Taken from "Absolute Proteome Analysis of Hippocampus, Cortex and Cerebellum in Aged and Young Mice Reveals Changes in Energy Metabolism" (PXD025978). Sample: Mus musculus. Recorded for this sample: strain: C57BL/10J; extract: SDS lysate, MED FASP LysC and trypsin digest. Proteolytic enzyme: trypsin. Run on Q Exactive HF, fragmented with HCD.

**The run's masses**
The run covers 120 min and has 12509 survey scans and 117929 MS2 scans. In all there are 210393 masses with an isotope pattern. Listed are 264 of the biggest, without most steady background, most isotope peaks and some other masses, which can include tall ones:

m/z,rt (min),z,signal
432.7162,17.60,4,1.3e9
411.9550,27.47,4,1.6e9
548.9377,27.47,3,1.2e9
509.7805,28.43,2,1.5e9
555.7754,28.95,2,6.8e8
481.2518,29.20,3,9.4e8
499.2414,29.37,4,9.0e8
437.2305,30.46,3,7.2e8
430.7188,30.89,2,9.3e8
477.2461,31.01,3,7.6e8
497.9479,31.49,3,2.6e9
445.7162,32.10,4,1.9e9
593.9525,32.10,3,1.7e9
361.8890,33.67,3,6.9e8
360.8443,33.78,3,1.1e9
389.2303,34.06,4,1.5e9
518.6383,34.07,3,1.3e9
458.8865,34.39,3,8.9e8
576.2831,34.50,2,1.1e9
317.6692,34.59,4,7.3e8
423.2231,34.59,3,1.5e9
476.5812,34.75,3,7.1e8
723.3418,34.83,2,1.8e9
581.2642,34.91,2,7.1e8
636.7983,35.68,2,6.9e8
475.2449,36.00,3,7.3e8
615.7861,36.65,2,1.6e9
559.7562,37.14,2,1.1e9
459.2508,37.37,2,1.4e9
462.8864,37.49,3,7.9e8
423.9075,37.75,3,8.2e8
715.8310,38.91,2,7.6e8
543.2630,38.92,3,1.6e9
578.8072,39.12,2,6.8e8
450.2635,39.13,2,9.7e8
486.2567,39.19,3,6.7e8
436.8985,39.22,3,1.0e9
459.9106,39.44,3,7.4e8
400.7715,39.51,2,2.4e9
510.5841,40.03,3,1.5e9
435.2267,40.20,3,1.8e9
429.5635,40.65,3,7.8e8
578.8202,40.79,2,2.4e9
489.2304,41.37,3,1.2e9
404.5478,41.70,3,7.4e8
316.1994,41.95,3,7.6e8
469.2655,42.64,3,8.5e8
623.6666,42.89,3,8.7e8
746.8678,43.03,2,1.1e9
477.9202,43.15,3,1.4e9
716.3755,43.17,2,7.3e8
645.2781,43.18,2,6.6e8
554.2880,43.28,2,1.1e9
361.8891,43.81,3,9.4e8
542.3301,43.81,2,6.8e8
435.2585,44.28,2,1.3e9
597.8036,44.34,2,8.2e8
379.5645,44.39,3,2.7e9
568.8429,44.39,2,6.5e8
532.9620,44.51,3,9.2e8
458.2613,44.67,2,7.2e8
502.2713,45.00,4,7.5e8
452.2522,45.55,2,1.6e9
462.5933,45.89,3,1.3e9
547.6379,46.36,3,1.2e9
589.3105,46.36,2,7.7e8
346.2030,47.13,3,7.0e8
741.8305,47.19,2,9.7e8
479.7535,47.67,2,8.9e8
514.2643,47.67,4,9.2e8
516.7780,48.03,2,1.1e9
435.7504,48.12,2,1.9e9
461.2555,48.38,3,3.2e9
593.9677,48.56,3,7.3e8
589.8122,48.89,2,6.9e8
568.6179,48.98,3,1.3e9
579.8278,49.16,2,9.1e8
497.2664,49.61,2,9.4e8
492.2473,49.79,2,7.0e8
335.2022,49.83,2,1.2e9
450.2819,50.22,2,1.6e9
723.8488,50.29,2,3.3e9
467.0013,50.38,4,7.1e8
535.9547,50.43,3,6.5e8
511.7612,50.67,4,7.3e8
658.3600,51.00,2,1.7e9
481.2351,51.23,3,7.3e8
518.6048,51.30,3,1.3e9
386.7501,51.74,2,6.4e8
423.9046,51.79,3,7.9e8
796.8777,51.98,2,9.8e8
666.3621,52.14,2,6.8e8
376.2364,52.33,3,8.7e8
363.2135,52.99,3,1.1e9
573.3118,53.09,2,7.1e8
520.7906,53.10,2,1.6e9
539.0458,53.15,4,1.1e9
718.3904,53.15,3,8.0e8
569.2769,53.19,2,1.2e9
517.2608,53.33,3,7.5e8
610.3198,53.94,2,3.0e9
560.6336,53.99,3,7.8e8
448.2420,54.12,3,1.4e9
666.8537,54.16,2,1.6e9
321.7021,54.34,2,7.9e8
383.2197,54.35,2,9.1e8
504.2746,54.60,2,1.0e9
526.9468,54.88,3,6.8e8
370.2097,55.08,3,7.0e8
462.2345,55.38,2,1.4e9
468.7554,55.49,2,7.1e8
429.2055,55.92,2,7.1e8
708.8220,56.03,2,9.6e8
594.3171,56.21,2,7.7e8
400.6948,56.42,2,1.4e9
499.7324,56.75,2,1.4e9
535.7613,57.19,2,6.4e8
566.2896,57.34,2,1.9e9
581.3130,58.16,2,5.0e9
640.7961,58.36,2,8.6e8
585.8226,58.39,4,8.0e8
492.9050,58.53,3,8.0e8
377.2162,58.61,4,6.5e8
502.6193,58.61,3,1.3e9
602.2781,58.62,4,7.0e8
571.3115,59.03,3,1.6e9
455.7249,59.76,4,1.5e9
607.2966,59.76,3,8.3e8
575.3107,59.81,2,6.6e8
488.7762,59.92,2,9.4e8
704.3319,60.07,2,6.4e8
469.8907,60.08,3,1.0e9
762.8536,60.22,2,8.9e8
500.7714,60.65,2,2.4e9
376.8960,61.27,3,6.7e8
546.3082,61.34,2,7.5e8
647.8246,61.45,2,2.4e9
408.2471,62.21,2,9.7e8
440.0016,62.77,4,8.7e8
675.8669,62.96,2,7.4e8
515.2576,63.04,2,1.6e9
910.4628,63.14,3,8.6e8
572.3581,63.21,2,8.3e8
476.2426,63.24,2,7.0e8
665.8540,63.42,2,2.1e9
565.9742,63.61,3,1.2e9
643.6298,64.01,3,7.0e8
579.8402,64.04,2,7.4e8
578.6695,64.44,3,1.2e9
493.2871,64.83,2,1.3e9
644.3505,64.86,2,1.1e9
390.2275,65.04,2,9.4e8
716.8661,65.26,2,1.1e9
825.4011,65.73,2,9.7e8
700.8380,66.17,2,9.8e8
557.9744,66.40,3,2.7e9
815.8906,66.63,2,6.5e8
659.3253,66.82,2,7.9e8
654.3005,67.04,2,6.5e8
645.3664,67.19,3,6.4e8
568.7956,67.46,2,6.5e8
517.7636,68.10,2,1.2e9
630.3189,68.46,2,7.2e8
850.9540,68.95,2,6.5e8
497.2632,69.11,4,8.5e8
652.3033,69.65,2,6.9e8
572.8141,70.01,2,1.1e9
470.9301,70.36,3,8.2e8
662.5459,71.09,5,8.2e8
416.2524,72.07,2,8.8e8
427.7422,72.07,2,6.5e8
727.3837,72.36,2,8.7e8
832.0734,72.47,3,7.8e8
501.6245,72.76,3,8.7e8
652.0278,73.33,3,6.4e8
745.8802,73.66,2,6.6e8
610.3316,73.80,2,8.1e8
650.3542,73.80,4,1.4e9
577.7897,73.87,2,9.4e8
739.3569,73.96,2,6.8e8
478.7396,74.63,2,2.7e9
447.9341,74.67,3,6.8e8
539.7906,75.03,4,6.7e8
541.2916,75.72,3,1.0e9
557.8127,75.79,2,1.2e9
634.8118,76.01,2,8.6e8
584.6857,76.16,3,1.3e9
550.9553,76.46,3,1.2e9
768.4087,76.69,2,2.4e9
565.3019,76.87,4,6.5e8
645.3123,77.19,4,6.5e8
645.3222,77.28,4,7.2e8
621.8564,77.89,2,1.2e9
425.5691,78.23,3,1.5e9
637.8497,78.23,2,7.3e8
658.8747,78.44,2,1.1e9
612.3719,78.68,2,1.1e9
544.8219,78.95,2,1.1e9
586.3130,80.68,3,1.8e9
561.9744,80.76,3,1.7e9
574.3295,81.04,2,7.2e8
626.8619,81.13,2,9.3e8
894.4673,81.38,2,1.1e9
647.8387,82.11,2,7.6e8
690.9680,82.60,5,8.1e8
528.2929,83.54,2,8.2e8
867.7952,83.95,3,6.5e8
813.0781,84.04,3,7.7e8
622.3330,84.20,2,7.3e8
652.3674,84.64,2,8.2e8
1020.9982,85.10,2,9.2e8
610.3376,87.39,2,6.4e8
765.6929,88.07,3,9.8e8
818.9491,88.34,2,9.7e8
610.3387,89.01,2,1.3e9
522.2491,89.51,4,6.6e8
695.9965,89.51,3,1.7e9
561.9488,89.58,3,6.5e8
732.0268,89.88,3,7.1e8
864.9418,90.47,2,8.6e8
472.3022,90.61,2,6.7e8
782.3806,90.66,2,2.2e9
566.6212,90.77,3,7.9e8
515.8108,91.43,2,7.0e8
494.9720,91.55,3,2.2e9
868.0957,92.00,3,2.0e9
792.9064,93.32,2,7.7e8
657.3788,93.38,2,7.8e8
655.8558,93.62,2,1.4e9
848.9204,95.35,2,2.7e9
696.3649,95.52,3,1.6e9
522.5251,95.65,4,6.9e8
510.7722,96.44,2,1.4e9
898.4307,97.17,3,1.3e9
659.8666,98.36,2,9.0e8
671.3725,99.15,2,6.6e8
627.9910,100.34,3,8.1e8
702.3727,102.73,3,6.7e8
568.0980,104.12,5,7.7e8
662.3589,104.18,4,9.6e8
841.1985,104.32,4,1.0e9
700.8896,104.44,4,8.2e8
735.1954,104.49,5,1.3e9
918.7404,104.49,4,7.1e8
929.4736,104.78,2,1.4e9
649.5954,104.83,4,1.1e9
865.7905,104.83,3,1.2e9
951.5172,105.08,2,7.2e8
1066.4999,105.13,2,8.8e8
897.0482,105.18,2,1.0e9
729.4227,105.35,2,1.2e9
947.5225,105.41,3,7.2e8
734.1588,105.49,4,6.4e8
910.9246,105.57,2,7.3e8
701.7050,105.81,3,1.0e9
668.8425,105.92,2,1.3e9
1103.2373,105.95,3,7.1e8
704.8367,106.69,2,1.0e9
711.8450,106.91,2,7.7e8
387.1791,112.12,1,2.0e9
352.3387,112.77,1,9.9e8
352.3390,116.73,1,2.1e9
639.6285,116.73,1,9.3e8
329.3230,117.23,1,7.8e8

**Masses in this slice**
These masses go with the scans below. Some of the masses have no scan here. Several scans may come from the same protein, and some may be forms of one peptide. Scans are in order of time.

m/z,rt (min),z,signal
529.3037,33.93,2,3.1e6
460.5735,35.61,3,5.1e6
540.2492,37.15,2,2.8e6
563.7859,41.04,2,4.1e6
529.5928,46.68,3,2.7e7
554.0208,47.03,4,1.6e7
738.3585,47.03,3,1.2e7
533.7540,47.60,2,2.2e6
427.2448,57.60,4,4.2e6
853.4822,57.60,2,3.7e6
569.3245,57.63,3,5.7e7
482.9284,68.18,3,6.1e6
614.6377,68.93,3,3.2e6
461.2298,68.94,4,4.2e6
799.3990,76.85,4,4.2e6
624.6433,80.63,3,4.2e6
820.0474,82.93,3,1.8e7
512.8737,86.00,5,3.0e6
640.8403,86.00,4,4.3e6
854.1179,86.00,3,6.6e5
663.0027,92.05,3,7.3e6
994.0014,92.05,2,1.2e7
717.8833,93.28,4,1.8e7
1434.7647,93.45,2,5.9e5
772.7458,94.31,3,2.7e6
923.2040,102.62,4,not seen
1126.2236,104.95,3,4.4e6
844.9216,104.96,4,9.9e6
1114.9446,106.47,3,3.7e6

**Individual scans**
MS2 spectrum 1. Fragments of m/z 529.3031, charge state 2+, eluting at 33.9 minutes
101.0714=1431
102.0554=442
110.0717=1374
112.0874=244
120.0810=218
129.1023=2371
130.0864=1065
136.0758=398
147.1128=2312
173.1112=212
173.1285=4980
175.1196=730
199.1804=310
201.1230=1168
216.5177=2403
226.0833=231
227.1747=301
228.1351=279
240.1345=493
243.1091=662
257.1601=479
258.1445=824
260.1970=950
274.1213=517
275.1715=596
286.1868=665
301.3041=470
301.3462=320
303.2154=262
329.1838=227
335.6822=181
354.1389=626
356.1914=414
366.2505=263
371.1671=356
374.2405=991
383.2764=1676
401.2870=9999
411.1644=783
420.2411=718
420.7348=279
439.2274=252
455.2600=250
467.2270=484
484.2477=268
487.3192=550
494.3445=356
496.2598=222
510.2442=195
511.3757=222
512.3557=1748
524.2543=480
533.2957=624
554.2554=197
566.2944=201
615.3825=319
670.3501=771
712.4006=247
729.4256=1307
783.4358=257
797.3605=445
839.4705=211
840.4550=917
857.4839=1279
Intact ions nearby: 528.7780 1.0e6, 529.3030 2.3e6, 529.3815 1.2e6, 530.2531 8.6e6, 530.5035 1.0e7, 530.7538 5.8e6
Leading candidate: SLQNQIVQK
ID confidence: 0.99
Other possibilities: none close
Identified fragments:
m/z 173.13: a2
m/z 129.10: y1-H2O
m/z 147.11: y1
m/z 101.07: immonium Q
m/z 729.43: y6
m/z 857.48: y7
m/z 201.12: b2
m/z 130.09: y1-NH3
m/z 374.24: y3
m/z 840.46: y7-NH3
m/z 258.14: y2-NH3
m/z 275.17: y2
m/z 487.32: y4
m/z 257.16: y2-H2O
m/z 356.19: int LQN
m/z 371.17: int QNQ
m/z 615.38: y5
m/z 420.73: y7-NH3++
m/z 484.25: int LQNQ
m/z 783.44: b7
m/z 455.26: int NQIV
m/z 712.40: y6-NH3
m/z 329.18: b3
m/z 554.26: b5-NH3

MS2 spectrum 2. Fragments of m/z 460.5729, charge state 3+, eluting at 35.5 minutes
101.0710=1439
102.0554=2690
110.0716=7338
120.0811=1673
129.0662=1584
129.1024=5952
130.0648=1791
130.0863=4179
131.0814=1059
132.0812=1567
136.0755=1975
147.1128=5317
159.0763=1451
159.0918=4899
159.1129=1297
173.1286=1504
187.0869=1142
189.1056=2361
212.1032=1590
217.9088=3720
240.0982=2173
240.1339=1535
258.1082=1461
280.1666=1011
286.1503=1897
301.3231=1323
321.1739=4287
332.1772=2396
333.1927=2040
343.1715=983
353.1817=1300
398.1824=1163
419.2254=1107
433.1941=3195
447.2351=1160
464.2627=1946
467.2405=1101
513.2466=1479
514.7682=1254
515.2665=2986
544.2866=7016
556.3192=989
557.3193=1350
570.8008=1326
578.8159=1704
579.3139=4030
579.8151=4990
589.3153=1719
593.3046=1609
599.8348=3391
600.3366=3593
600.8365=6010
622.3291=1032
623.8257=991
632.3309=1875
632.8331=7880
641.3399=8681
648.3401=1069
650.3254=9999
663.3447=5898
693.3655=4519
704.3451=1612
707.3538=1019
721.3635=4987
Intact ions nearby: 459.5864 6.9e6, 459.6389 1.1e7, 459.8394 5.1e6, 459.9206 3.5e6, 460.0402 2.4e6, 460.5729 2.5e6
Leading candidate: EPVREGAPPNWK
ID confidence: 0.90
Other possibilities: none close
Identified fragments:
m/z 650.33: b6-H2O
m/z 641.34: y5
m/z 544.29: y4
m/z 129.10: y1-H2O
m/z 147.11: y1
m/z 721.36: b7-H2O
m/z 159.09: immonium W
m/z 321.17: y5++
m/z 130.09: y1-NH3
m/z 102.06: a1
m/z 240.10: int EGA-H2O
m/z 333.19: y2
m/z 464.26: b4-H2O
m/z 593.30: b5-H2O
m/z 258.11: int EGA
m/z 398.18: int PNW
m/z 447.24: y3
m/z 467.24: b9++
m/z 343.17: int REG

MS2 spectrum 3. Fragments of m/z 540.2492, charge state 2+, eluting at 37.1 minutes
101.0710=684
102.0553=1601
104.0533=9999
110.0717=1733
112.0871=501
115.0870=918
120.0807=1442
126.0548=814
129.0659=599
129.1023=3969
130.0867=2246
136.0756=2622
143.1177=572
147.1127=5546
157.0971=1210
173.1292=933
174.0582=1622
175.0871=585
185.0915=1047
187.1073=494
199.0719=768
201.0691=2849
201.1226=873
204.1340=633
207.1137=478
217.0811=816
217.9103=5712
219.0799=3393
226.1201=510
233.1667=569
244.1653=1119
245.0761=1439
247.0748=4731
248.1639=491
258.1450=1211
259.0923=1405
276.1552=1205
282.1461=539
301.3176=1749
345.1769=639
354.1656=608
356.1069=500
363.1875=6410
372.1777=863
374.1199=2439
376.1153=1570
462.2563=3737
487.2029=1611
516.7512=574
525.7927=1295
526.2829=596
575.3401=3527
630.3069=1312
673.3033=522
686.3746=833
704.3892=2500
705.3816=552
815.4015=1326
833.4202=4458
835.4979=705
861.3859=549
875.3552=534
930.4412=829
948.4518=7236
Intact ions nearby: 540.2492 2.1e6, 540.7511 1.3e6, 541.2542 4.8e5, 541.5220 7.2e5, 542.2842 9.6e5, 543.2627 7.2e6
Leading candidate: MDEEIVSEK
ID confidence: 0.99
Other possibilities: none close
Identified fragments:
m/z 104.05: immonium M
m/z 948.45: y8
m/z 363.19: y3
m/z 147.11: y1
m/z 247.07: b2
m/z 833.42: y7
m/z 129.10: y1-H2O
m/z 462.26: y4
m/z 575.34: y5
m/z 219.08: a2
m/z 704.39: y6
m/z 374.12: int DEE
m/z 130.09: y1-NH3
m/z 487.20: int DEEI
m/z 102.06: immonium E
m/z 376.12: b3
m/z 245.08: int DE
m/z 259.09: int EE
m/z 258.15: y2-H2O
m/z 276.16: y2
m/z 372.18: int EEI
m/z 686.37: y6-H2O
m/z 930.44: y8-H2O
m/z 217.08: int SE
m/z 199.07: int SE-H2O
m/z 345.18: y3-H2O
m/z 354.17: int EEI-H2O
m/z 356.11: int DEE-H2O
m/z 187.11: int VS

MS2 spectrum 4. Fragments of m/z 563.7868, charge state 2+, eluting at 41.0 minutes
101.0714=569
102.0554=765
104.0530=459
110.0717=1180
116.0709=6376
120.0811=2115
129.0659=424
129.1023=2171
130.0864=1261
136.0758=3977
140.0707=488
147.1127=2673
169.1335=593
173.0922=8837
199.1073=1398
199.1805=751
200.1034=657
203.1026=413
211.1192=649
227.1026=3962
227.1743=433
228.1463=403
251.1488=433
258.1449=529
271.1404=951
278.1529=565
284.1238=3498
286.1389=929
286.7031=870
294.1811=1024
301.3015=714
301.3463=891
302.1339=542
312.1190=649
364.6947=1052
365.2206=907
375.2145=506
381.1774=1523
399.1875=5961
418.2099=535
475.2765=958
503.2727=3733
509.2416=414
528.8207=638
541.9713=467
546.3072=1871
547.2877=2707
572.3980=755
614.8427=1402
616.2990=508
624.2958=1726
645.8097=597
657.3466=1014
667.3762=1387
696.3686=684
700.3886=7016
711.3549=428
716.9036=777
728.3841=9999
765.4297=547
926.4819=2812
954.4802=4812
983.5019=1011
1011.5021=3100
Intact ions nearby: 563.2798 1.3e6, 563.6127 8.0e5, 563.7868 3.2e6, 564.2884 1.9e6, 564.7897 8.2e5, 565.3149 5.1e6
Leading candidate: ARFQPGAPEGP
ID confidence: 0.99
Other possibilities: none close
Identified fragments:
m/z 728.38: b7
m/z 173.09: y2
m/z 700.39: a7
m/z 116.07: y1
m/z 399.19: y4
m/z 954.48: b9
m/z 227.10: int PE
m/z 503.27: b4
m/z 284.12: y3-H2O
m/z 1011.50: b10
m/z 926.48: a9
m/z 120.08: immonium F
m/z 624.30: y7
m/z 381.18: y4-H2O
m/z 199.11: int PE-CO
m/z 364.69: b7++
m/z 657.35: b6
m/z 983.50: a10
m/z 475.28: a4
m/z 102.06: immonium E
m/z 211.12: b2-NH3
m/z 101.07: immonium Q
m/z 302.13: y3
m/z 375.21: b3
m/z 711.35: b7-NH3
m/z 129.07: int GA
m/z 228.15: b2

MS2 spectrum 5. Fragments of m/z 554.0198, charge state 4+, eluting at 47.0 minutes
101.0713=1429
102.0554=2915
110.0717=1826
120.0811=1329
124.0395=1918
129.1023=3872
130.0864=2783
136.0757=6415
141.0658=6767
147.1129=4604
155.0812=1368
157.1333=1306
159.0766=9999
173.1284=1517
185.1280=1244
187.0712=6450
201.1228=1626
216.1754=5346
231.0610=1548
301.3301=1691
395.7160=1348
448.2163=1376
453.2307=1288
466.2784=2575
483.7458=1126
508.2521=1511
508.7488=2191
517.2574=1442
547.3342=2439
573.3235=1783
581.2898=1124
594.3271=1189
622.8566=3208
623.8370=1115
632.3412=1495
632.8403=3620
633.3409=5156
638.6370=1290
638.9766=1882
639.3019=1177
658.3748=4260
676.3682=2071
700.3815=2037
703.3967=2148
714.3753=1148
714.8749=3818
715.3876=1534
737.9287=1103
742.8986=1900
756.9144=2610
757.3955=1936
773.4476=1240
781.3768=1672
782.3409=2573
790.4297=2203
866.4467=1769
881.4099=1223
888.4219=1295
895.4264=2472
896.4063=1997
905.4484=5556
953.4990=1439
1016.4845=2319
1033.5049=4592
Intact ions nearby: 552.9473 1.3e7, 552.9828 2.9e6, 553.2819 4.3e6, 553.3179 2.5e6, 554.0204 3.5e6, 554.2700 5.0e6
Leading candidate: GEISSHELNNVQDNEMLRK
ID confidence: 0.90
Other possibilities: none close
Identified fragments:
m/z 159.08: a2
m/z 187.07: b2
m/z 905.45: y7
m/z 147.11: y1
m/z 1033.50: y8
m/z 658.37: y5-H2O
m/z 129.10: y1-H2O
m/z 102.06: immonium E
m/z 130.09: y1-NH3
m/z 547.33: y4
m/z 1016.48: y8-NH3
m/z 790.43: y6
m/z 508.75: y8-NH3++
m/z 676.37: y5
m/z 638.98: y16+++ M+1
m/z 110.07: immonium H
m/z 508.25: y8-H2O++
m/z 517.26: y8++
m/z 101.07: immonium Q
m/z 395.72: y6++
m/z 888.42: y7-NH3
m/z 638.64: y16+++
m/z 453.23: y7++

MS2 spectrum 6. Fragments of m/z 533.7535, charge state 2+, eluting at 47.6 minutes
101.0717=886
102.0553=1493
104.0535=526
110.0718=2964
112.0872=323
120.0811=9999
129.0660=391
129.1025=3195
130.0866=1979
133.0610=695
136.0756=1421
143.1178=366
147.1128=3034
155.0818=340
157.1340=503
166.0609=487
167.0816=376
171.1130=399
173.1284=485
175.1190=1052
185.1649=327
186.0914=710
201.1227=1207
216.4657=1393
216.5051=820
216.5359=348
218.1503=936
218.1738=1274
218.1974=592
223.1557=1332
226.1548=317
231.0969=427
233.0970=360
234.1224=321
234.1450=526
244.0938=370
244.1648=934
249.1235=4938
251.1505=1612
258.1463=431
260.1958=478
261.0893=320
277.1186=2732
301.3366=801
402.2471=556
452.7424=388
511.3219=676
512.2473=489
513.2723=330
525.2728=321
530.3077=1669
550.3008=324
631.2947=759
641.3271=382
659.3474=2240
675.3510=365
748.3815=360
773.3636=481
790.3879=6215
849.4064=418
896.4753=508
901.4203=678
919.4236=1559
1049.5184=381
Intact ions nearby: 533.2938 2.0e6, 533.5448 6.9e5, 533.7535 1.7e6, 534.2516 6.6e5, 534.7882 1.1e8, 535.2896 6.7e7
Leading candidate: FEMEQNLR
ID confidence: 0.99
Other possibilities: none close
Identified fragments:
m/z 120.08: immonium F
m/z 790.39: y6
m/z 249.12: a2
m/z 277.12: b2
m/z 659.35: y5
m/z 530.31: y4
m/z 919.42: y7
m/z 102.06: immonium E
m/z 175.12: y1
m/z 101.07: immonium Q
m/z 901.42: y7-H2O
m/z 402.25: y3
m/z 104.05: immonium M
m/z 773.36: y6-NH3
m/z 233.10: int EM-CO
m/z 112.09: immonium R-NH3
m/z 261.09: int EM

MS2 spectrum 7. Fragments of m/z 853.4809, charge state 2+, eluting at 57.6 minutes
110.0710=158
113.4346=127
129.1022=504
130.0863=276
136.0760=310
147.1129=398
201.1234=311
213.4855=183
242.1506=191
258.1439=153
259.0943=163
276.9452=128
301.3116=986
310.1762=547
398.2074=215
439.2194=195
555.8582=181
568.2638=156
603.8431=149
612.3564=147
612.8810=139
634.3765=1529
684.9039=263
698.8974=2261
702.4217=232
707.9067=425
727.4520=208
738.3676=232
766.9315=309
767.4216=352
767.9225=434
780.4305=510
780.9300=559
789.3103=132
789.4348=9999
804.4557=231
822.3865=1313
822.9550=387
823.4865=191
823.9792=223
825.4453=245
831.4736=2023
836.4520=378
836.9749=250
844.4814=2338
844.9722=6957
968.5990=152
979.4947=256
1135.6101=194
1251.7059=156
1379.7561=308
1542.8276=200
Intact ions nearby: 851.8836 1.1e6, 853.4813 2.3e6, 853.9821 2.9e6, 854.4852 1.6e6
Leading candidate: TSLIRRIQGIEEYK
ID confidence: 0.99
Other possibilities: none close
Identified fragments:
m/z 844.97: p-NH3++
m/z 844.48: p-H2O++
m/z 698.90: b12++
m/z 634.38: b11++
m/z 780.93: b13++ M+1
m/z 310.18: y2
m/z 780.43: b13++
m/z 129.10: y1-H2O
m/z 147.11: y1
m/z 201.12: int SL
m/z 136.08: immonium Y
m/z 1379.76: b12-NH3
m/z 130.09: y1-NH3
m/z 738.37: y6
m/z 727.45: b6
m/z 1542.83: b13-NH3
m/z 439.22: y3
m/z 1135.61: y9
m/z 242.15: int IQ
m/z 259.09: int EE
m/z 568.26: y4
m/z 968.60: b8

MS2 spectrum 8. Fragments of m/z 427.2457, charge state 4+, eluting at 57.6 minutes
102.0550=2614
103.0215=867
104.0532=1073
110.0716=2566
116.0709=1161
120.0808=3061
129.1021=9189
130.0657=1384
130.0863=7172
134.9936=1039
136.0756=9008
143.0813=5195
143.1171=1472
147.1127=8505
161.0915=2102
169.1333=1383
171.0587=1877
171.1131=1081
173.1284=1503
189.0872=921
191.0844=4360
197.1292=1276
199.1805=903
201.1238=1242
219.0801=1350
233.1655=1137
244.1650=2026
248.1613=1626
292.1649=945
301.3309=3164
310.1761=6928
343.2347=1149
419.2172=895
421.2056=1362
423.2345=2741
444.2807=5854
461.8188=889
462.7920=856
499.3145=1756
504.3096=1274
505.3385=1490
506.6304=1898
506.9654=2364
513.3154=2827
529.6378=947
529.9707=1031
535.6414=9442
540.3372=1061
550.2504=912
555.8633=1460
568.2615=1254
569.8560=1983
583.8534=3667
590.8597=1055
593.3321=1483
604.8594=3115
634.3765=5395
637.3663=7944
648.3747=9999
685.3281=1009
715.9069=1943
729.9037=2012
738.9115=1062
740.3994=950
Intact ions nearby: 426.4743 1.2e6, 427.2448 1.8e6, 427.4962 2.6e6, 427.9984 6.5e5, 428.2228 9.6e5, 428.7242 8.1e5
The same neutral mass as scan 7, in a different charge state and at about the same time. The peaks in common include scan 7's b11++, y1, y2 and y4.
Leading candidate: TSLIRRIQGIEEYK
ID confidence: 0.99
Other possibilities: none close
Identified fragments:
m/z 535.64: y13+++
m/z 129.10: y1-H2O
m/z 136.08: immonium Y
m/z 147.11: y1
m/z 130.09: y1-NH3
m/z 310.18: y2
m/z 634.38: b11++
m/z 513.32: b9++
m/z 102.06: immonium E
m/z 506.97: y12+++ M+1
m/z 161.09: a2
m/z 569.86: b10++
m/z 506.63: y12+++
m/z 173.13: int SL-CO
m/z 143.12: int GI-CO
m/z 421.21: y3-H2O
m/z 504.31: b9-H2O++
m/z 568.26: y4
m/z 201.12: int SL
m/z 171.11: int GI
m/z 292.16: y2-H2O
m/z 189.09: b2
m/z 550.25: y4-H2O

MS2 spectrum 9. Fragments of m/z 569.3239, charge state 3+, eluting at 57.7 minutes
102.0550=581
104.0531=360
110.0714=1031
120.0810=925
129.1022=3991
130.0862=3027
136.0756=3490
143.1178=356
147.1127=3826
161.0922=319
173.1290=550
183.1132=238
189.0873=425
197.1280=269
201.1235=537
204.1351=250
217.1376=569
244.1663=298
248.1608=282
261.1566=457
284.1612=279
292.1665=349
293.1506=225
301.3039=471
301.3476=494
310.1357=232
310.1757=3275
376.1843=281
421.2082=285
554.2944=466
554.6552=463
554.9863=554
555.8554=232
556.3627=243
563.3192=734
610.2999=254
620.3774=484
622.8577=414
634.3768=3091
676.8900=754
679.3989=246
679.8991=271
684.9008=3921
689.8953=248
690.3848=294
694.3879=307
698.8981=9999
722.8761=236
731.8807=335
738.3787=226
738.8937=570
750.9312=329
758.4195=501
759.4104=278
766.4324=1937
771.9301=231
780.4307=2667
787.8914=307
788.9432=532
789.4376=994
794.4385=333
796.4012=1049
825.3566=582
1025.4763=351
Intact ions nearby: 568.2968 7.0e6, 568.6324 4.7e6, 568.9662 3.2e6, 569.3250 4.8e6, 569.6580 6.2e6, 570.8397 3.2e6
The same neutral mass as scan 7, in a different charge state and at about the same time. The peaks in common include that scan's b11++, b12++, b13++, y1 and y2.
Leading candidate: TSLIRRIQGIEEYK
ID confidence: 0.90
Other possibilities: none close
Identified fragments:
m/z 698.90: b12++
m/z 129.10: y1-H2O
m/z 147.11: y1
m/z 136.08: immonium Y
m/z 310.18: y2
m/z 634.38: b11++
m/z 130.09: y1-NH3
m/z 780.43: b13++
m/z 563.32: p-H2O+++
m/z 102.06: immonium E
m/z 173.13: int SL-CO
m/z 201.12: int SL
m/z 189.09: b2
m/z 292.17: y2-H2O
m/z 794.44: y13-NH3++
m/z 750.93: y12-NH3++
m/z 161.09: a2
m/z 694.39: y11-NH3++
m/z 690.38: b12-NH3++
m/z 421.21: y3-H2O
m/z 284.16: b3-H2O
m/z 689.90: b12-H2O++
m/z 183.11: int SL-H2O
m/z 293.15: y2-NH3

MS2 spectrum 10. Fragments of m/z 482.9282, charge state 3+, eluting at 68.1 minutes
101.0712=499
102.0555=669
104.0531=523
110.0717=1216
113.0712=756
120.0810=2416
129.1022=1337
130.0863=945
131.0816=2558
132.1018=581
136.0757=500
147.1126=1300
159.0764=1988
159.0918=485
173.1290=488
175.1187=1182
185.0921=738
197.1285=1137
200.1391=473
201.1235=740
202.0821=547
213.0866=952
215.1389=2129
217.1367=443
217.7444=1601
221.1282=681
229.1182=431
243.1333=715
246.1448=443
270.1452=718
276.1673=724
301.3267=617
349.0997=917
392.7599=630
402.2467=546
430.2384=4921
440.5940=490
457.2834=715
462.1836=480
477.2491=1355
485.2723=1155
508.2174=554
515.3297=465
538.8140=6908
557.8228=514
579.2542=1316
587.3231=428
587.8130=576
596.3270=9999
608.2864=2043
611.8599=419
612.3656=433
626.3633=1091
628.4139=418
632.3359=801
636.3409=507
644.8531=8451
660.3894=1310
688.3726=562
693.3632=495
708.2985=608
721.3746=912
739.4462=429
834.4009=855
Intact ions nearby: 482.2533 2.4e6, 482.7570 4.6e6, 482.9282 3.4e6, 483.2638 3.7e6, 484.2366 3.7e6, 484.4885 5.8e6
Leading candidate: ASPDYERIINLR
ID confidence: 0.99
Other possibilities: none close
Identified fragments:
m/z 596.33: y9++
m/z 644.85: y10++
m/z 538.81: y8++
m/z 430.24: y10+++
m/z 131.08: a2
m/z 159.08: b2
m/z 477.25: p-NH3+++
m/z 175.12: y1
m/z 213.09: int PD
m/z 185.09: int SP
m/z 457.28: y7++
m/z 102.06: immonium E
m/z 392.76: y6++
m/z 587.81: y9-NH3++
m/z 688.37: y11++
m/z 402.25: y3
m/z 636.34: y10-NH3++
m/z 136.08: immonium Y
m/z 515.33: y4
m/z 587.32: y9-H2O++
m/z 628.41: y5

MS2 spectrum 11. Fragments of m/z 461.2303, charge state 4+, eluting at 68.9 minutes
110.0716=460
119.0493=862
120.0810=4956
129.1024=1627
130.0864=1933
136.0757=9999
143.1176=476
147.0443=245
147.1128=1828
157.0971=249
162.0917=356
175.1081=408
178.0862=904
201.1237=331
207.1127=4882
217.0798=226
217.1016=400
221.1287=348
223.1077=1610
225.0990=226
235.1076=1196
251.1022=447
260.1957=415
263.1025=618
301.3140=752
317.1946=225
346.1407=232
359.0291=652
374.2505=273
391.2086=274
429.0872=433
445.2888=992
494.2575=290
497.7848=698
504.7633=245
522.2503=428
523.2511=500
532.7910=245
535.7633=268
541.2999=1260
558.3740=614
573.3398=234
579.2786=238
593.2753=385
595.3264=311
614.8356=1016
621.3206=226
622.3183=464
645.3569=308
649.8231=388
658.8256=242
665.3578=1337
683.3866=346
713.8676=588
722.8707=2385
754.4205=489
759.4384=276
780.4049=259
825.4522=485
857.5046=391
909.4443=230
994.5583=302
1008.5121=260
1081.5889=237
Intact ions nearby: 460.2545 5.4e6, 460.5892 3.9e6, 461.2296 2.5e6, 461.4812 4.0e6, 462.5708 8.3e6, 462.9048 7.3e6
Leading candidate: YSFDTFSHQRPCLLK
ID confidence: 0.99
Other possibilities: none close
Identified fragments:
m/z 136.08: immonium Y
m/z 120.08: immonium F
m/z 207.11: int SF-CO
m/z 722.87: y12++
m/z 130.09: y1-NH3
m/z 147.11: y1
m/z 129.10: y1-H2O
m/z 223.11: a2
m/z 665.36: y11++
m/z 541.30: y9++
m/z 235.11: int SF
m/z 614.84: y10++
m/z 497.78: y8++
m/z 263.10: int FD
m/z 713.87: y12-H2O++
m/z 110.07: immonium H
m/z 251.10: b2
m/z 260.20: y2
m/z 217.10: int CL
m/z 857.50: y7
m/z 994.56: y8
m/z 532.79: y9-NH3++
m/z 1081.59: y9
m/z 573.34: y5
m/z 217.08: int DT
m/z 225.10: int SH
Likely also present: RFSMVIDNGIVK (3+), giving b3 391.21, b4 522.25, b5 621.32, y6 645.36

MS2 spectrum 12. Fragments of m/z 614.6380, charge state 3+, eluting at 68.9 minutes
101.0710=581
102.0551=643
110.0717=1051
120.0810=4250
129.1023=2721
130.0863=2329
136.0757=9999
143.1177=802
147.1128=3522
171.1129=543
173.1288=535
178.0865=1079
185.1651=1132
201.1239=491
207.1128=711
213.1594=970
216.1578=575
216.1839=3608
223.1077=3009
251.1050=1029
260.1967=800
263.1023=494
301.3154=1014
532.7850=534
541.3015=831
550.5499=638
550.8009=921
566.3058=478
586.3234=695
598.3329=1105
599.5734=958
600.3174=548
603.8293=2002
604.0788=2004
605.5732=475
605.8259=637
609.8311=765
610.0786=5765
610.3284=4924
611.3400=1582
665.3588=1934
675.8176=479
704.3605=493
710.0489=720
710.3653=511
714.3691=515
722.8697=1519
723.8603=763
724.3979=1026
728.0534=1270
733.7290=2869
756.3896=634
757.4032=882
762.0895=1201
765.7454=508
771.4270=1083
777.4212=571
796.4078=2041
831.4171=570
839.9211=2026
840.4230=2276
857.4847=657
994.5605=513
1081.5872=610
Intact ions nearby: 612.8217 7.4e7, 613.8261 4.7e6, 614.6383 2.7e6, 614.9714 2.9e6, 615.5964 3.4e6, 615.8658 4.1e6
The same neutral mass as scan 11, at another charge and at about the same time. The peaks in common include that scan's b2, y1, y2, y8, y9, y9++, y11++ and y12++.
Leading candidate: YSFDTFSHQRPCLLK
ID confidence: 0.99
Other possibilities: none close
Identified fragments:
m/z 136.08: immonium Y
m/z 120.08: immonium F
m/z 147.11: y1
m/z 223.11: a2
m/z 129.10: y1-H2O
m/z 130.09: y1-NH3
m/z 840.42: y14++ M+1
m/z 796.41: y13++
m/z 839.92: y14++
m/z 665.36: y11++
m/z 722.87: y12++
m/z 110.07: immonium H
m/z 251.11: b2
m/z 541.30: y9++
m/z 260.20: y2
m/z 605.83: y10-H2O++
m/z 1081.59: y9
m/z 101.07: immonium Q
m/z 831.42: y14-NH3++
m/z 532.79: y9-NH3++
m/z 994.56: y8
m/z 263.10: int FD

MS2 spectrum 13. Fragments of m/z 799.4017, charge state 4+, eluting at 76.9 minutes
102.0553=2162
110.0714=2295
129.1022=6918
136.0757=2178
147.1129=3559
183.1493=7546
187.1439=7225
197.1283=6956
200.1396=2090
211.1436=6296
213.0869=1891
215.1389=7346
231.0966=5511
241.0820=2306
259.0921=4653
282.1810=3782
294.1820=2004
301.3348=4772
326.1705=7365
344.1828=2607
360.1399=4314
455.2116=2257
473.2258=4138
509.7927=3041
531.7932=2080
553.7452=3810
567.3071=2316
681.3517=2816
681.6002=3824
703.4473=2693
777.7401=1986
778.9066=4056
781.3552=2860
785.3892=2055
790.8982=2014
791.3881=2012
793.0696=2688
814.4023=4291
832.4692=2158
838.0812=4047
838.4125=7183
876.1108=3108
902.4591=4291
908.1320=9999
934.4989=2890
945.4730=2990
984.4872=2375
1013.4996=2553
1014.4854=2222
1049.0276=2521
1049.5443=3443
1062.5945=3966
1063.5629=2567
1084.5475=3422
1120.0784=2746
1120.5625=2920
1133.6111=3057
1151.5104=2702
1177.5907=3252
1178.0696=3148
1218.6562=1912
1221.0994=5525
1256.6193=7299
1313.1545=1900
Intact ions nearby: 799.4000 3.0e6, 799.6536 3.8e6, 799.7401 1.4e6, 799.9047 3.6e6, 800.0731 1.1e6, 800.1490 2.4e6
Leading candidate: LTEEPLASDAANDNHVVAEGVTEESLSRLK
ID confidence: 0.99
Other possibilities: none close
Identified fragments:
m/z 908.13: y26+++
m/z 183.15: int PL-CO
m/z 326.17: b3-H2O
m/z 215.14: b2
m/z 1256.62: y24++
m/z 187.14: a2
m/z 838.41: y24+++ M+1
m/z 197.13: b2-H2O
m/z 129.10: y1-H2O
m/z 211.14: int PL
m/z 1221.10: y23++
m/z 231.10: int TE
m/z 259.09: int EE
m/z 360.14: int TEE
m/z 814.40: y23+++
m/z 473.23: b4
m/z 838.08: y24+++
m/z 1062.59: y9
m/z 282.18: int PLA
m/z 147.11: y1
m/z 1084.55: y20++
m/z 1177.59: y22++
m/z 934.50: y17++
m/z 781.36: b15-NH3++
m/z 1120.08: y21++
m/z 703.45: y6
m/z 344.18: b3
m/z 1049.03: y19++
m/z 241.08: int EE-H2O
m/z 110.07: immonium H
m/z 455.21: b4-H2O
m/z 102.06: immonium E
m/z 200.14: y3-NH3++
m/z 531.79: y9++
m/z 785.39: y22+++
m/z 1218.66: y11
m/z 1313.15: y25++
m/z 213.09: int TE-H2O

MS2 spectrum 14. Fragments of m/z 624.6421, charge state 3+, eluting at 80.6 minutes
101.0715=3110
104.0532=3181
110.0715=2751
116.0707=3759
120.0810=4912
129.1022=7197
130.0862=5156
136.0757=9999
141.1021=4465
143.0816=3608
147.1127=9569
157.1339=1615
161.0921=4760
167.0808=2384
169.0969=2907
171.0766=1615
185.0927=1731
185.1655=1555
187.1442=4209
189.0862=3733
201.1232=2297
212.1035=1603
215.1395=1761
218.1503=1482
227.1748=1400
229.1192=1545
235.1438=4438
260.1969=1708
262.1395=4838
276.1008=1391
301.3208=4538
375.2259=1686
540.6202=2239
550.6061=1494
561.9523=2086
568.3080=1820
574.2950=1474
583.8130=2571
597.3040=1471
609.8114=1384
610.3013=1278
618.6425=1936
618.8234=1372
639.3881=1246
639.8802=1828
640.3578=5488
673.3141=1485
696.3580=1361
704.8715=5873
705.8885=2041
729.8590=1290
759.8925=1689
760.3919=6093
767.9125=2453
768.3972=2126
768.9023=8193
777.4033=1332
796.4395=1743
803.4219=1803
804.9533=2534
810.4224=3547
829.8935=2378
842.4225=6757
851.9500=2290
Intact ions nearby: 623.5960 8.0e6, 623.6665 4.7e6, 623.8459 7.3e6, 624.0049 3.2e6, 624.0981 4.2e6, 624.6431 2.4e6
Leading candidate: STM[Oxidation]QELNSRLASYLDK
ID confidence: 0.99
Other possibilities: none close
Identified fragments:
m/z 136.08: immonium Y
m/z 147.11: y1
m/z 768.90: y13++
m/z 129.10: y1-H2O
m/z 842.42: y14++
m/z 760.39: y13-NH3++
m/z 704.87: y12++
m/z 640.36: y11++
m/z 130.09: y1-NH3
m/z 262.14: y2
m/z 161.09: a2
m/z 189.09: b2
m/z 810.42: y14-CH4SO++
m/z 104.05: immonium M
m/z 101.07: immonium Q
m/z 583.81: y10++
m/z 201.12: int LD-CO
m/z 561.95: y14+++
m/z 618.64: p-H2O+++
m/z 759.89: y13-H2O++
m/z 375.23: y3
m/z 171.08: b2-H2O
m/z 229.12: int LD
m/z 276.10: int M[Oxidation]Q
m/z 696.36: y6

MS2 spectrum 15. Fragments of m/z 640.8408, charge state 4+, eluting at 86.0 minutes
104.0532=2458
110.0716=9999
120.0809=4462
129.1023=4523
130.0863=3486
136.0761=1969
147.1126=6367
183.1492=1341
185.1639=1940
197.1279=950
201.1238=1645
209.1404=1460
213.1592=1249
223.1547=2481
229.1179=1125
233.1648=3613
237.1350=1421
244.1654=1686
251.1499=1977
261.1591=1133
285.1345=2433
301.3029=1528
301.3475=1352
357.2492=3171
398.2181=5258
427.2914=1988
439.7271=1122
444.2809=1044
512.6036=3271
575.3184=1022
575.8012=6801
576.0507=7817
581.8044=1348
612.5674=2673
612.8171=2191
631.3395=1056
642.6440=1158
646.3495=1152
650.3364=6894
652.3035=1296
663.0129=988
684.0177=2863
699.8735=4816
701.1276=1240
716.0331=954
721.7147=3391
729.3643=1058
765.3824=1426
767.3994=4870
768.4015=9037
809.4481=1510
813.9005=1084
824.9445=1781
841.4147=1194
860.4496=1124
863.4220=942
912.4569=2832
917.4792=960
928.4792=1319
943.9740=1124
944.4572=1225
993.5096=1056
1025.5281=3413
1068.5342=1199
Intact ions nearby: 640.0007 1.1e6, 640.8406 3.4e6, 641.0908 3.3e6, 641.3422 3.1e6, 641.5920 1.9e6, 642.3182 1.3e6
Leading candidate: IFHIDTNALHVPRDGAEVMSPLK
ID confidence: 0.99
Other possibilities: none close
Identified fragments:
m/z 110.07: immonium H
m/z 768.40: y14++
m/z 576.05: y21++++ M+1
m/z 650.34: y12++
m/z 575.80: y21++++
m/z 147.11: y1
m/z 398.22: b3
m/z 767.40: y21+++
m/z 699.87: y13++
m/z 129.10: y1-H2O
m/z 120.08: immonium F
m/z 233.16: a2
m/z 130.09: y1-NH3
m/z 1025.53: b9
m/z 721.71: y20+++
m/z 512.60: y14+++
m/z 357.25: y3
m/z 684.02: y19+++
m/z 912.46: b8
m/z 612.57: y22++++
m/z 223.15: int HI-CO
m/z 104.05: immonium M
m/z 285.13: int FH
m/z 612.82: y22++++ M+1
m/z 251.15: int HI
m/z 824.94: y15++
m/z 201.12: int ID-CO
m/z 209.14: int HV-CO
m/z 237.14: int HV
m/z 581.80: b10++
m/z 841.41: b7
m/z 261.16: b2
m/z 229.12: int ID
m/z 943.97: b17++
m/z 993.51: b18++
m/z 631.34: b11++
m/z 444.28: y4
m/z 575.32: y5
m/z 917.48: y17++
m/z 197.13: int VP

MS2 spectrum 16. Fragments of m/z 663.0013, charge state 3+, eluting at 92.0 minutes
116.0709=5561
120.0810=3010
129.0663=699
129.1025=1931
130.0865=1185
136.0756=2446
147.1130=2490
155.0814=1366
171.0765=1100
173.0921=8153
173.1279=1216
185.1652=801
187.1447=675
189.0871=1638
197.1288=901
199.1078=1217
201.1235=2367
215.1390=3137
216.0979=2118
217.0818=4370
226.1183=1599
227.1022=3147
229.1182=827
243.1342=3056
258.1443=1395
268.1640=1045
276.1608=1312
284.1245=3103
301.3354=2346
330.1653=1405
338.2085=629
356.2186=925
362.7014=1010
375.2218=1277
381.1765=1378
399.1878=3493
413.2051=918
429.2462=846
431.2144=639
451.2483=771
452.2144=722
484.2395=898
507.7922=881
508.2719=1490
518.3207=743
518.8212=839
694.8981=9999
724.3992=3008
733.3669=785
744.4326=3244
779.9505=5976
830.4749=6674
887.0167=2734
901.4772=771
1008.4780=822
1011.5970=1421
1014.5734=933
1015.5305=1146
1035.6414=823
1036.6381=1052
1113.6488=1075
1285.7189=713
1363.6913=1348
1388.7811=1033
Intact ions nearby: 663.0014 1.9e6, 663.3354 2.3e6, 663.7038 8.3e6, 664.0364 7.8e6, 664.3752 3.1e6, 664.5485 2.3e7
Against scan 4, the neutral mass is about 860.42 Da heavier. Recurring here: that scan's y1, y2 and y4. Moved by the same mass: that scan's b4 to 1363.69 (b11 here).
Leading candidate: ELIFQETARFQPGAPEGP
ID confidence: 0.90
Other possibilities: none close
Identified fragments:
m/z 173.09: y2
m/z 116.07: y1
m/z 399.19: y4
m/z 215.14: a2
m/z 284.12: y3-H2O
m/z 243.13: b2
m/z 120.08: immonium F
m/z 226.12: int PGA
m/z 381.18: y4-H2O
m/z 155.08: y2-H2O
m/z 1363.69: b11
m/z 356.22: b3
m/z 452.21: y5-H2O
m/z 338.21: b3-H2O

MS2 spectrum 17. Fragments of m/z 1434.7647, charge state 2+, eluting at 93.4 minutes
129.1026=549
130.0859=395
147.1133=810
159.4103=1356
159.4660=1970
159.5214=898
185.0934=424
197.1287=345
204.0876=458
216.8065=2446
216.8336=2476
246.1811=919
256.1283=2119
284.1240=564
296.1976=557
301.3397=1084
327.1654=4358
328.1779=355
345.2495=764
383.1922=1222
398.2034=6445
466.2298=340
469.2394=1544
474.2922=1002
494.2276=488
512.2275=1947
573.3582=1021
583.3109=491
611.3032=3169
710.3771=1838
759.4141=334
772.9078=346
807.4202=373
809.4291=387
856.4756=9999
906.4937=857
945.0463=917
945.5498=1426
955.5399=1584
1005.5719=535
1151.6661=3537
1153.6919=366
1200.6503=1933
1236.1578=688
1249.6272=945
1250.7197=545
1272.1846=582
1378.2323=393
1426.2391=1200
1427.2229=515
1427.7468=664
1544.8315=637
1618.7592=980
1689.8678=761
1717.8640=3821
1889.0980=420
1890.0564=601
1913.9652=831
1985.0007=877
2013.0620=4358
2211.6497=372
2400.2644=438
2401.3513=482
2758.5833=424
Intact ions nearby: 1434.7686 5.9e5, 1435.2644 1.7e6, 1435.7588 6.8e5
Leading candidate: [Acetyl]-AAAAAAPGGGGGEPRGTAGVVPVVPGEVEVVK
ID confidence: 0.99
Other possibilities: none close
Identified fragments:
m/z 856.48: y8
m/z 398.20: b5
m/z 327.17: b4
m/z 2013.06: b24
m/z 1717.86: b21
m/z 1151.67: y11
m/z 611.30: int PGEVEV
m/z 256.13: b3
m/z 1200.65: y26++
m/z 955.54: y9
m/z 469.24: b6
m/z 945.55: y19++ M+1
m/z 383.19: int VPGE
m/z 1426.24: p-NH3++
m/z 573.36: y5
m/z 474.29: y4
m/z 246.18: y2
m/z 945.05: y19++
m/z 1913.97: b23
m/z 147.11: y1
m/z 345.25: y3
m/z 1689.87: a21
m/z 1236.16: y27++
m/z 284.12: int GEP
m/z 296.20: int VVP
m/z 129.10: y1-H2O
m/z 1250.72: y12
m/z 2400.26: y26
m/z 185.09: b2
m/z 1889.10: y19
m/z 130.09: y1-NH3
m/z 1378.23: y31++
m/z 197.13: int VP
m/z 759.41: y7

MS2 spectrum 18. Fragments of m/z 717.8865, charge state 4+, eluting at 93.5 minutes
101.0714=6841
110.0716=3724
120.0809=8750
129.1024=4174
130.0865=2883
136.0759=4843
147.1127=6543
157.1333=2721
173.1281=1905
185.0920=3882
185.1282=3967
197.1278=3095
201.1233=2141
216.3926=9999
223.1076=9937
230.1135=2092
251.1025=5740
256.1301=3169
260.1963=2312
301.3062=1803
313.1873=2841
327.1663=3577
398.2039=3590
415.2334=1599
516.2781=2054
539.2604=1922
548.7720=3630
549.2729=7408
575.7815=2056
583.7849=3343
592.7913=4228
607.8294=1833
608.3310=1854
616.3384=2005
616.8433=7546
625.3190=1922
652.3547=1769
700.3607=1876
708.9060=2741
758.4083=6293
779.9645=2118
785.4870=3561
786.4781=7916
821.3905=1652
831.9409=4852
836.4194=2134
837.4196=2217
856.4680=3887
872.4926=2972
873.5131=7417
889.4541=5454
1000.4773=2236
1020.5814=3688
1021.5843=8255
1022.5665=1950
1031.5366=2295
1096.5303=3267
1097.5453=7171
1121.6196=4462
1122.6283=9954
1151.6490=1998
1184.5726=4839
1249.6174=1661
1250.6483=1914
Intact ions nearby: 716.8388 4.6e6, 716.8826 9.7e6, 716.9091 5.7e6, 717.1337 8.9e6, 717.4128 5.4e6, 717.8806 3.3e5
Leading candidate: [Acetyl]-AAAAAAPGGGGGEPRGTAGVVPVVPGEVEVVK
ID confidence: 0.40
Other possibilities: none close
Identified fragments:
m/z 147.11: y1
m/z 129.10: y1-H2O
m/z 856.47: y8
m/z 185.09: b2
m/z 398.20: b5
m/z 327.17: b4
m/z 256.13: b3
m/z 130.09: y1-NH3
m/z 173.13: y3++

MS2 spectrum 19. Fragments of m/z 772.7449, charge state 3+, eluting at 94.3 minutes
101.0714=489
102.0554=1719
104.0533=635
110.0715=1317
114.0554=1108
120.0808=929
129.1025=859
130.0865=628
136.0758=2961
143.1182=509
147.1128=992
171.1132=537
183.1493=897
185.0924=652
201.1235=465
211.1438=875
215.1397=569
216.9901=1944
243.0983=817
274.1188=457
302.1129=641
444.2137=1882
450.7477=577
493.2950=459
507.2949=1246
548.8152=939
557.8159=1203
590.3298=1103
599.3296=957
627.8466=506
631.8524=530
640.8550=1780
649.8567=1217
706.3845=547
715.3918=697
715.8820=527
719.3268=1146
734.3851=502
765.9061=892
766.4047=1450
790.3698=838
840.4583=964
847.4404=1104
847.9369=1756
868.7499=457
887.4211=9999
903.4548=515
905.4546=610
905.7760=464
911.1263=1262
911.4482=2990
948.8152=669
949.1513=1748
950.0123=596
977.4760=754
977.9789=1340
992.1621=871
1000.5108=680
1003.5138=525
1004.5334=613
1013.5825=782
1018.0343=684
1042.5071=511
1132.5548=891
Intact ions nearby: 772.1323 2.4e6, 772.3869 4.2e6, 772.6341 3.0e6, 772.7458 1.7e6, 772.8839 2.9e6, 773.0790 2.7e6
Leading candidate: PLLTHSGPPLTTTLPACCGPIAR
ID confidence: 0.90
Other possibilities: none close
Identified fragments:
m/z 887.42: y9
m/z 444.21: y9++
m/z 110.07: immonium H
m/z 507.29: b10++
m/z 649.86: b13-H2O++
m/z 557.82: b11++
m/z 719.33: y7
m/z 599.33: b12-H2O++
m/z 548.82: b11-H2O++
m/z 183.15: a2
m/z 211.14: b2
m/z 790.37: y8
m/z 1013.58: b10
m/z 1000.51: y10
m/z 450.75: b9++
m/z 706.38: b7

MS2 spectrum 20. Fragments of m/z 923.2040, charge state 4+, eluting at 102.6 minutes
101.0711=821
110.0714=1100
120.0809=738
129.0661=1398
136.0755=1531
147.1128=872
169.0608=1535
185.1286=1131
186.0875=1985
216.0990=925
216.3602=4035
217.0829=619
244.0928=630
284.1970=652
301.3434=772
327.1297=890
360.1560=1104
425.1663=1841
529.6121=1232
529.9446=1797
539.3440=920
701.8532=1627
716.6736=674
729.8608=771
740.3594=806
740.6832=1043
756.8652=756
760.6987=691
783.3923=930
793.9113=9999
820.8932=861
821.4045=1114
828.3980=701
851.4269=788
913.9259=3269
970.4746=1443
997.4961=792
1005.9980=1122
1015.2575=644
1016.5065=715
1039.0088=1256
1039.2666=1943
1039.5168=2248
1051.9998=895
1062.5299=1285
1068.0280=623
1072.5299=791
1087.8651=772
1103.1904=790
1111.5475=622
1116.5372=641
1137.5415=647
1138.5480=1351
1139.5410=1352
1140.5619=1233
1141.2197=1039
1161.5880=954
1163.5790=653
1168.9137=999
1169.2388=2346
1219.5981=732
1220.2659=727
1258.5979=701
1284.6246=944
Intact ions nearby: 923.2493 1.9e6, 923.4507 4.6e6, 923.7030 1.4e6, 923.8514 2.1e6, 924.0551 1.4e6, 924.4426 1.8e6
Leading candidate: GQPFDVGPRYTQLQYIGEGAYGMVSSAYDHVRK
ID confidence: 0.90
Other possibilities: none close
Identified fragments:
m/z 913.93: y17++
m/z 1169.24: y31+++ M+1
m/z 186.09: b2
m/z 169.06: b2-NH3
m/z 136.08: immonium Y
m/z 970.47: y18++
m/z 1062.53: y9
m/z 360.16: int PFD
m/z 110.07: immonium H
m/z 1168.91: y31+++
m/z 1161.59: y10
m/z 539.34: y4
m/z 1052.00: y19++
m/z 147.11: y1
m/z 820.89: y15++
m/z 101.07: immonium Q
m/z 756.87: y13++
m/z 120.08: immonium F
m/z 1016.51: b18-H2O++
m/z 1163.58: y21-H2O++
m/z 244.09: int GEG

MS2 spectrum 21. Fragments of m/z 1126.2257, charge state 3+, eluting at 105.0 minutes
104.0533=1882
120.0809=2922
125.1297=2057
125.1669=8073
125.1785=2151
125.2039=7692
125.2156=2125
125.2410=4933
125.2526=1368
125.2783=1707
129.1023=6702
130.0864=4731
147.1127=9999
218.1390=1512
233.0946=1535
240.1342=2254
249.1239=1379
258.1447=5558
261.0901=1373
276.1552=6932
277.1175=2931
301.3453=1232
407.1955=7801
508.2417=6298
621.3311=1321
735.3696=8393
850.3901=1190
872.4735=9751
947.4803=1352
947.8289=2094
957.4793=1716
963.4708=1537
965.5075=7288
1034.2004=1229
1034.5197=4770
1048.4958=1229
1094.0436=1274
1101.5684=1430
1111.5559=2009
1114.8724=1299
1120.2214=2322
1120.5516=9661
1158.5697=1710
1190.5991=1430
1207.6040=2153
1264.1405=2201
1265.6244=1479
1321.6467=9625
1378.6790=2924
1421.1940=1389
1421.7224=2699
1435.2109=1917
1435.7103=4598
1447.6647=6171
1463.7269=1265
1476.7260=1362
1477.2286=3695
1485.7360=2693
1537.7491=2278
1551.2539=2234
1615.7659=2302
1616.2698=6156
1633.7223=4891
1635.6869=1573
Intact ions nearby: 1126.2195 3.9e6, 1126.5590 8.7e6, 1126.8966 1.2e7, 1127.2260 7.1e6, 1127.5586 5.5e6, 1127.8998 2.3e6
Leading candidate: FEMEQNLRQGVDADINGLRQVLDNLTMEK
ID confidence: 0.90
Other possibilities: none close
Identified fragments:
m/z 147.11: y1
m/z 872.47: y15++
m/z 1120.55: p-NH3+++
m/z 1321.65: b23++
m/z 735.37: y6
m/z 407.20: y3
m/z 965.51: y17++
m/z 276.16: y2
m/z 129.10: y1-H2O
m/z 508.24: y4
m/z 1447.66: b12
m/z 1616.27: b28++ M+1
m/z 258.14: y2-H2O
m/z 1633.72: b14
m/z 130.09: y1-NH3
m/z 1435.71: b25++ M+1
m/z 1477.23: b26-NH3++
m/z 277.12: b2
m/z 1378.68: b24++
m/z 120.08: immonium F
m/z 1485.74: b26++
m/z 1120.22: p-H2O+++
m/z 1615.77: b28++
m/z 1551.25: b27++
m/z 1264.14: b22++
m/z 1207.60: b21++
m/z 1435.21: b25++
m/z 104.05: immonium M
m/z 963.47: y8
m/z 233.09: int TM
m/z 1190.60: y10
m/z 249.12: a2
m/z 261.09: int EM
m/z 1476.73: b26-H2O++
m/z 621.33: y5
m/z 1094.04: b19++
m/z 1048.50: b8
m/z 850.39: y7

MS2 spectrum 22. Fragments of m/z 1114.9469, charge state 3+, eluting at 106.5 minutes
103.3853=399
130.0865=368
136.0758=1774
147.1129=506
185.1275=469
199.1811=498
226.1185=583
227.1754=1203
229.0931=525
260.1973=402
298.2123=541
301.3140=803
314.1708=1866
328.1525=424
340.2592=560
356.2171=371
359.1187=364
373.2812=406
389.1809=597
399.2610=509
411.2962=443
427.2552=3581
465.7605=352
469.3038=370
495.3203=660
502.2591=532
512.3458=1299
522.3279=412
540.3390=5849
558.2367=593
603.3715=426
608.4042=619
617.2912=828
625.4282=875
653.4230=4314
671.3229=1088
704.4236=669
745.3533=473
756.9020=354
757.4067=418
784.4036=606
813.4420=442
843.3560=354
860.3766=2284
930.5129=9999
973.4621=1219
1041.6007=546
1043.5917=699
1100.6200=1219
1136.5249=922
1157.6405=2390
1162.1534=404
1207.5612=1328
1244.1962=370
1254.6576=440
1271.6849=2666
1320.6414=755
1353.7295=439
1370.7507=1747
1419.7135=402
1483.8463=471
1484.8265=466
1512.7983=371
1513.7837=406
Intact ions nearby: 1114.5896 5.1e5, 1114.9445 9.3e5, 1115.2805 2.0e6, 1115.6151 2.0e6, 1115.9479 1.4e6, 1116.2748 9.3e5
Leading candidate: ILAELLPQYLDQDLYAIVNGGIPETTELLK
ID confidence: 0.90
Other possibilities: none close
Identified fragments:
m/z 930.51: y8
m/z 540.34: b5
m/z 653.42: b6
m/z 427.26: b4
m/z 1271.68: y12
m/z 1157.64: y11
m/z 314.17: int LAE
m/z 136.08: immonium Y
m/z 1370.75: y13
m/z 512.35: a5
m/z 1100.62: y10
m/z 227.18: b2
m/z 671.32: int PETTEL
m/z 625.43: a6
m/z 617.29: int PQYLD
m/z 1043.59: y9
m/z 704.42: y6
m/z 389.18: int PQY
m/z 558.24: int PETTE
m/z 226.12: int PQ
m/z 1041.60: b9
m/z 298.21: b3
m/z 229.09: int NGG
m/z 399.26: a4
m/z 147.11: y1
m/z 199.18: a2
m/z 745.35: int PQYLDQ
m/z 1483.85: y14
m/z 185.13: int LA
m/z 1254.66: y12-NH3
m/z 1353.73: y13-NH3
m/z 603.37: y5
m/z 328.15: int PET
m/z 522.33: b5-H2O
m/z 373.28: y3
m/z 260.20: y2
m/z 1512.80: b13
m/z 356.22: int ELL
m/z 130.09: y1-NH3
m/z 359.12: int DQD
m/z 465.76: y8++

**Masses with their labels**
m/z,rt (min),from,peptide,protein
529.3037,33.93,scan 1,SLQNQIVQK,Aldh3a2
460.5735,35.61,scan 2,EPVREGAPPNWK,Actl6b
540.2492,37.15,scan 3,MDEEIVSEK,Slc9a6
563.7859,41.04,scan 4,ARFQPGAPEGP,Mapk3
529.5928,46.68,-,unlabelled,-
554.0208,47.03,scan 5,GEISSHELNNVQDNEMLRK,Slc9a6
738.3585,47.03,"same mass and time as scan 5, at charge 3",GEISSHELNNVQDNEMLRK,Slc9a6
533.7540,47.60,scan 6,FEMEQNLR,"KRT9 of Homo sapiens (or a close relative), a contaminant"
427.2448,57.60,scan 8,TSLIRRIQGIEEYK,Dync1li1
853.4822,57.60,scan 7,TSLIRRIQGIEEYK,Dync1li1
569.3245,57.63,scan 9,TSLIRRIQGIEEYK,Dync1li1
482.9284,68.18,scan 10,ASPDYERIINLR,Aldh3a2
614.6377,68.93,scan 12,YSFDTFSHQRPCLLK,Aldh3a2
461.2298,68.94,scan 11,YSFDTFSHQRPCLLK,Aldh3a2
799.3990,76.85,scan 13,LTEEPLASDAANDNHVVAEGVTEESLSRLK,Ttc39c
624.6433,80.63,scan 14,STM[Oxidation]QELNSRLASYLDK,"KRT9 of Homo sapiens (or a close relative), a contaminant"
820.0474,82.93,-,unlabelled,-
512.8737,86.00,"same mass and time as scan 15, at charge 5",IFHIDTNALHVPRDGAEVMSPLK,Actl6b
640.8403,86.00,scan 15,IFHIDTNALHVPRDGAEVMSPLK,Actl6b
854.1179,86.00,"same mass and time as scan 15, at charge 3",IFHIDTNALHVPRDGAEVMSPLK,Actl6b
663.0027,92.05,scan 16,ELIFQETARFQPGAPEGP,Mapk3
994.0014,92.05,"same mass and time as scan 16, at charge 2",ELIFQETARFQPGAPEGP,Mapk3
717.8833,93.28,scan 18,[Acetyl]-AAAAAAPGGGGGEPRGTAGVVPVVPGEVEVVK (only a guess),"Mapk3, if the peptide is right"
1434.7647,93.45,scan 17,[Acetyl]-AAAAAAPGGGGGEPRGTAGVVPVVPGEVEVVK,Mapk3
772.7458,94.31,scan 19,PLLTHSGPPLTTTLPACCGPIAR,Slc9a6
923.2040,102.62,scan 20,GQPFDVGPRYTQLQYIGEGAYGMVSSAYDHVRK,Mapk3
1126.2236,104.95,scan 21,FEMEQNLRQGVDADINGLRQVLDNLTMEK,"KRT9 of Homo sapiens (or a close relative), a contaminant"
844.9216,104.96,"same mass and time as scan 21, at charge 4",FEMEQNLRQGVDADINGLRQVLDNLTMEK,"KRT9 of Homo sapiens (or a close relative), a contaminant"
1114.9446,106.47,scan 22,ILAELLPQYLDQDLYAIVNGGIPETTELLK,Aldh3a2

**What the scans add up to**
- Scans 1, 10, 11, 12 and 22: 4 peptides of Aldehyde dehydrogenase family 3 member A2 (Aldh3a2, P47740). These scans cover residues 146-175, 252-260, 275-286 and 414-428 of its 484 residues.
- Scans 2 and 15: 2 peptides of Actin-like protein 6B (Actl6b, Q99MR0). These scans cover residues 64-86 and 224-235 of its 426 residues.
- Scans 3, 5 and 19: 3 peptides of Sodium/hydrogen exchanger 6 (Slc9a6, A1L3P4). These scans cover residues 54-62, 158-176 and 581-603 of its 702 residues.
- Scans 4, 16, 17 and 20: 4 peptides of Mitogen-activated protein kinase 3 (Mapk3, Q63844). These scans cover residues 2-66 and 363-380 of its 380 residues. Scan 18 may belong here too.
- Scans 6, 14 and 21: 3 peptides of Keratin, type I cytoskeletal 9 (KRT9, P35527, Homo sapiens), a common contaminant. These scans cover residues 155-170 and 243-271 of its 623 residues.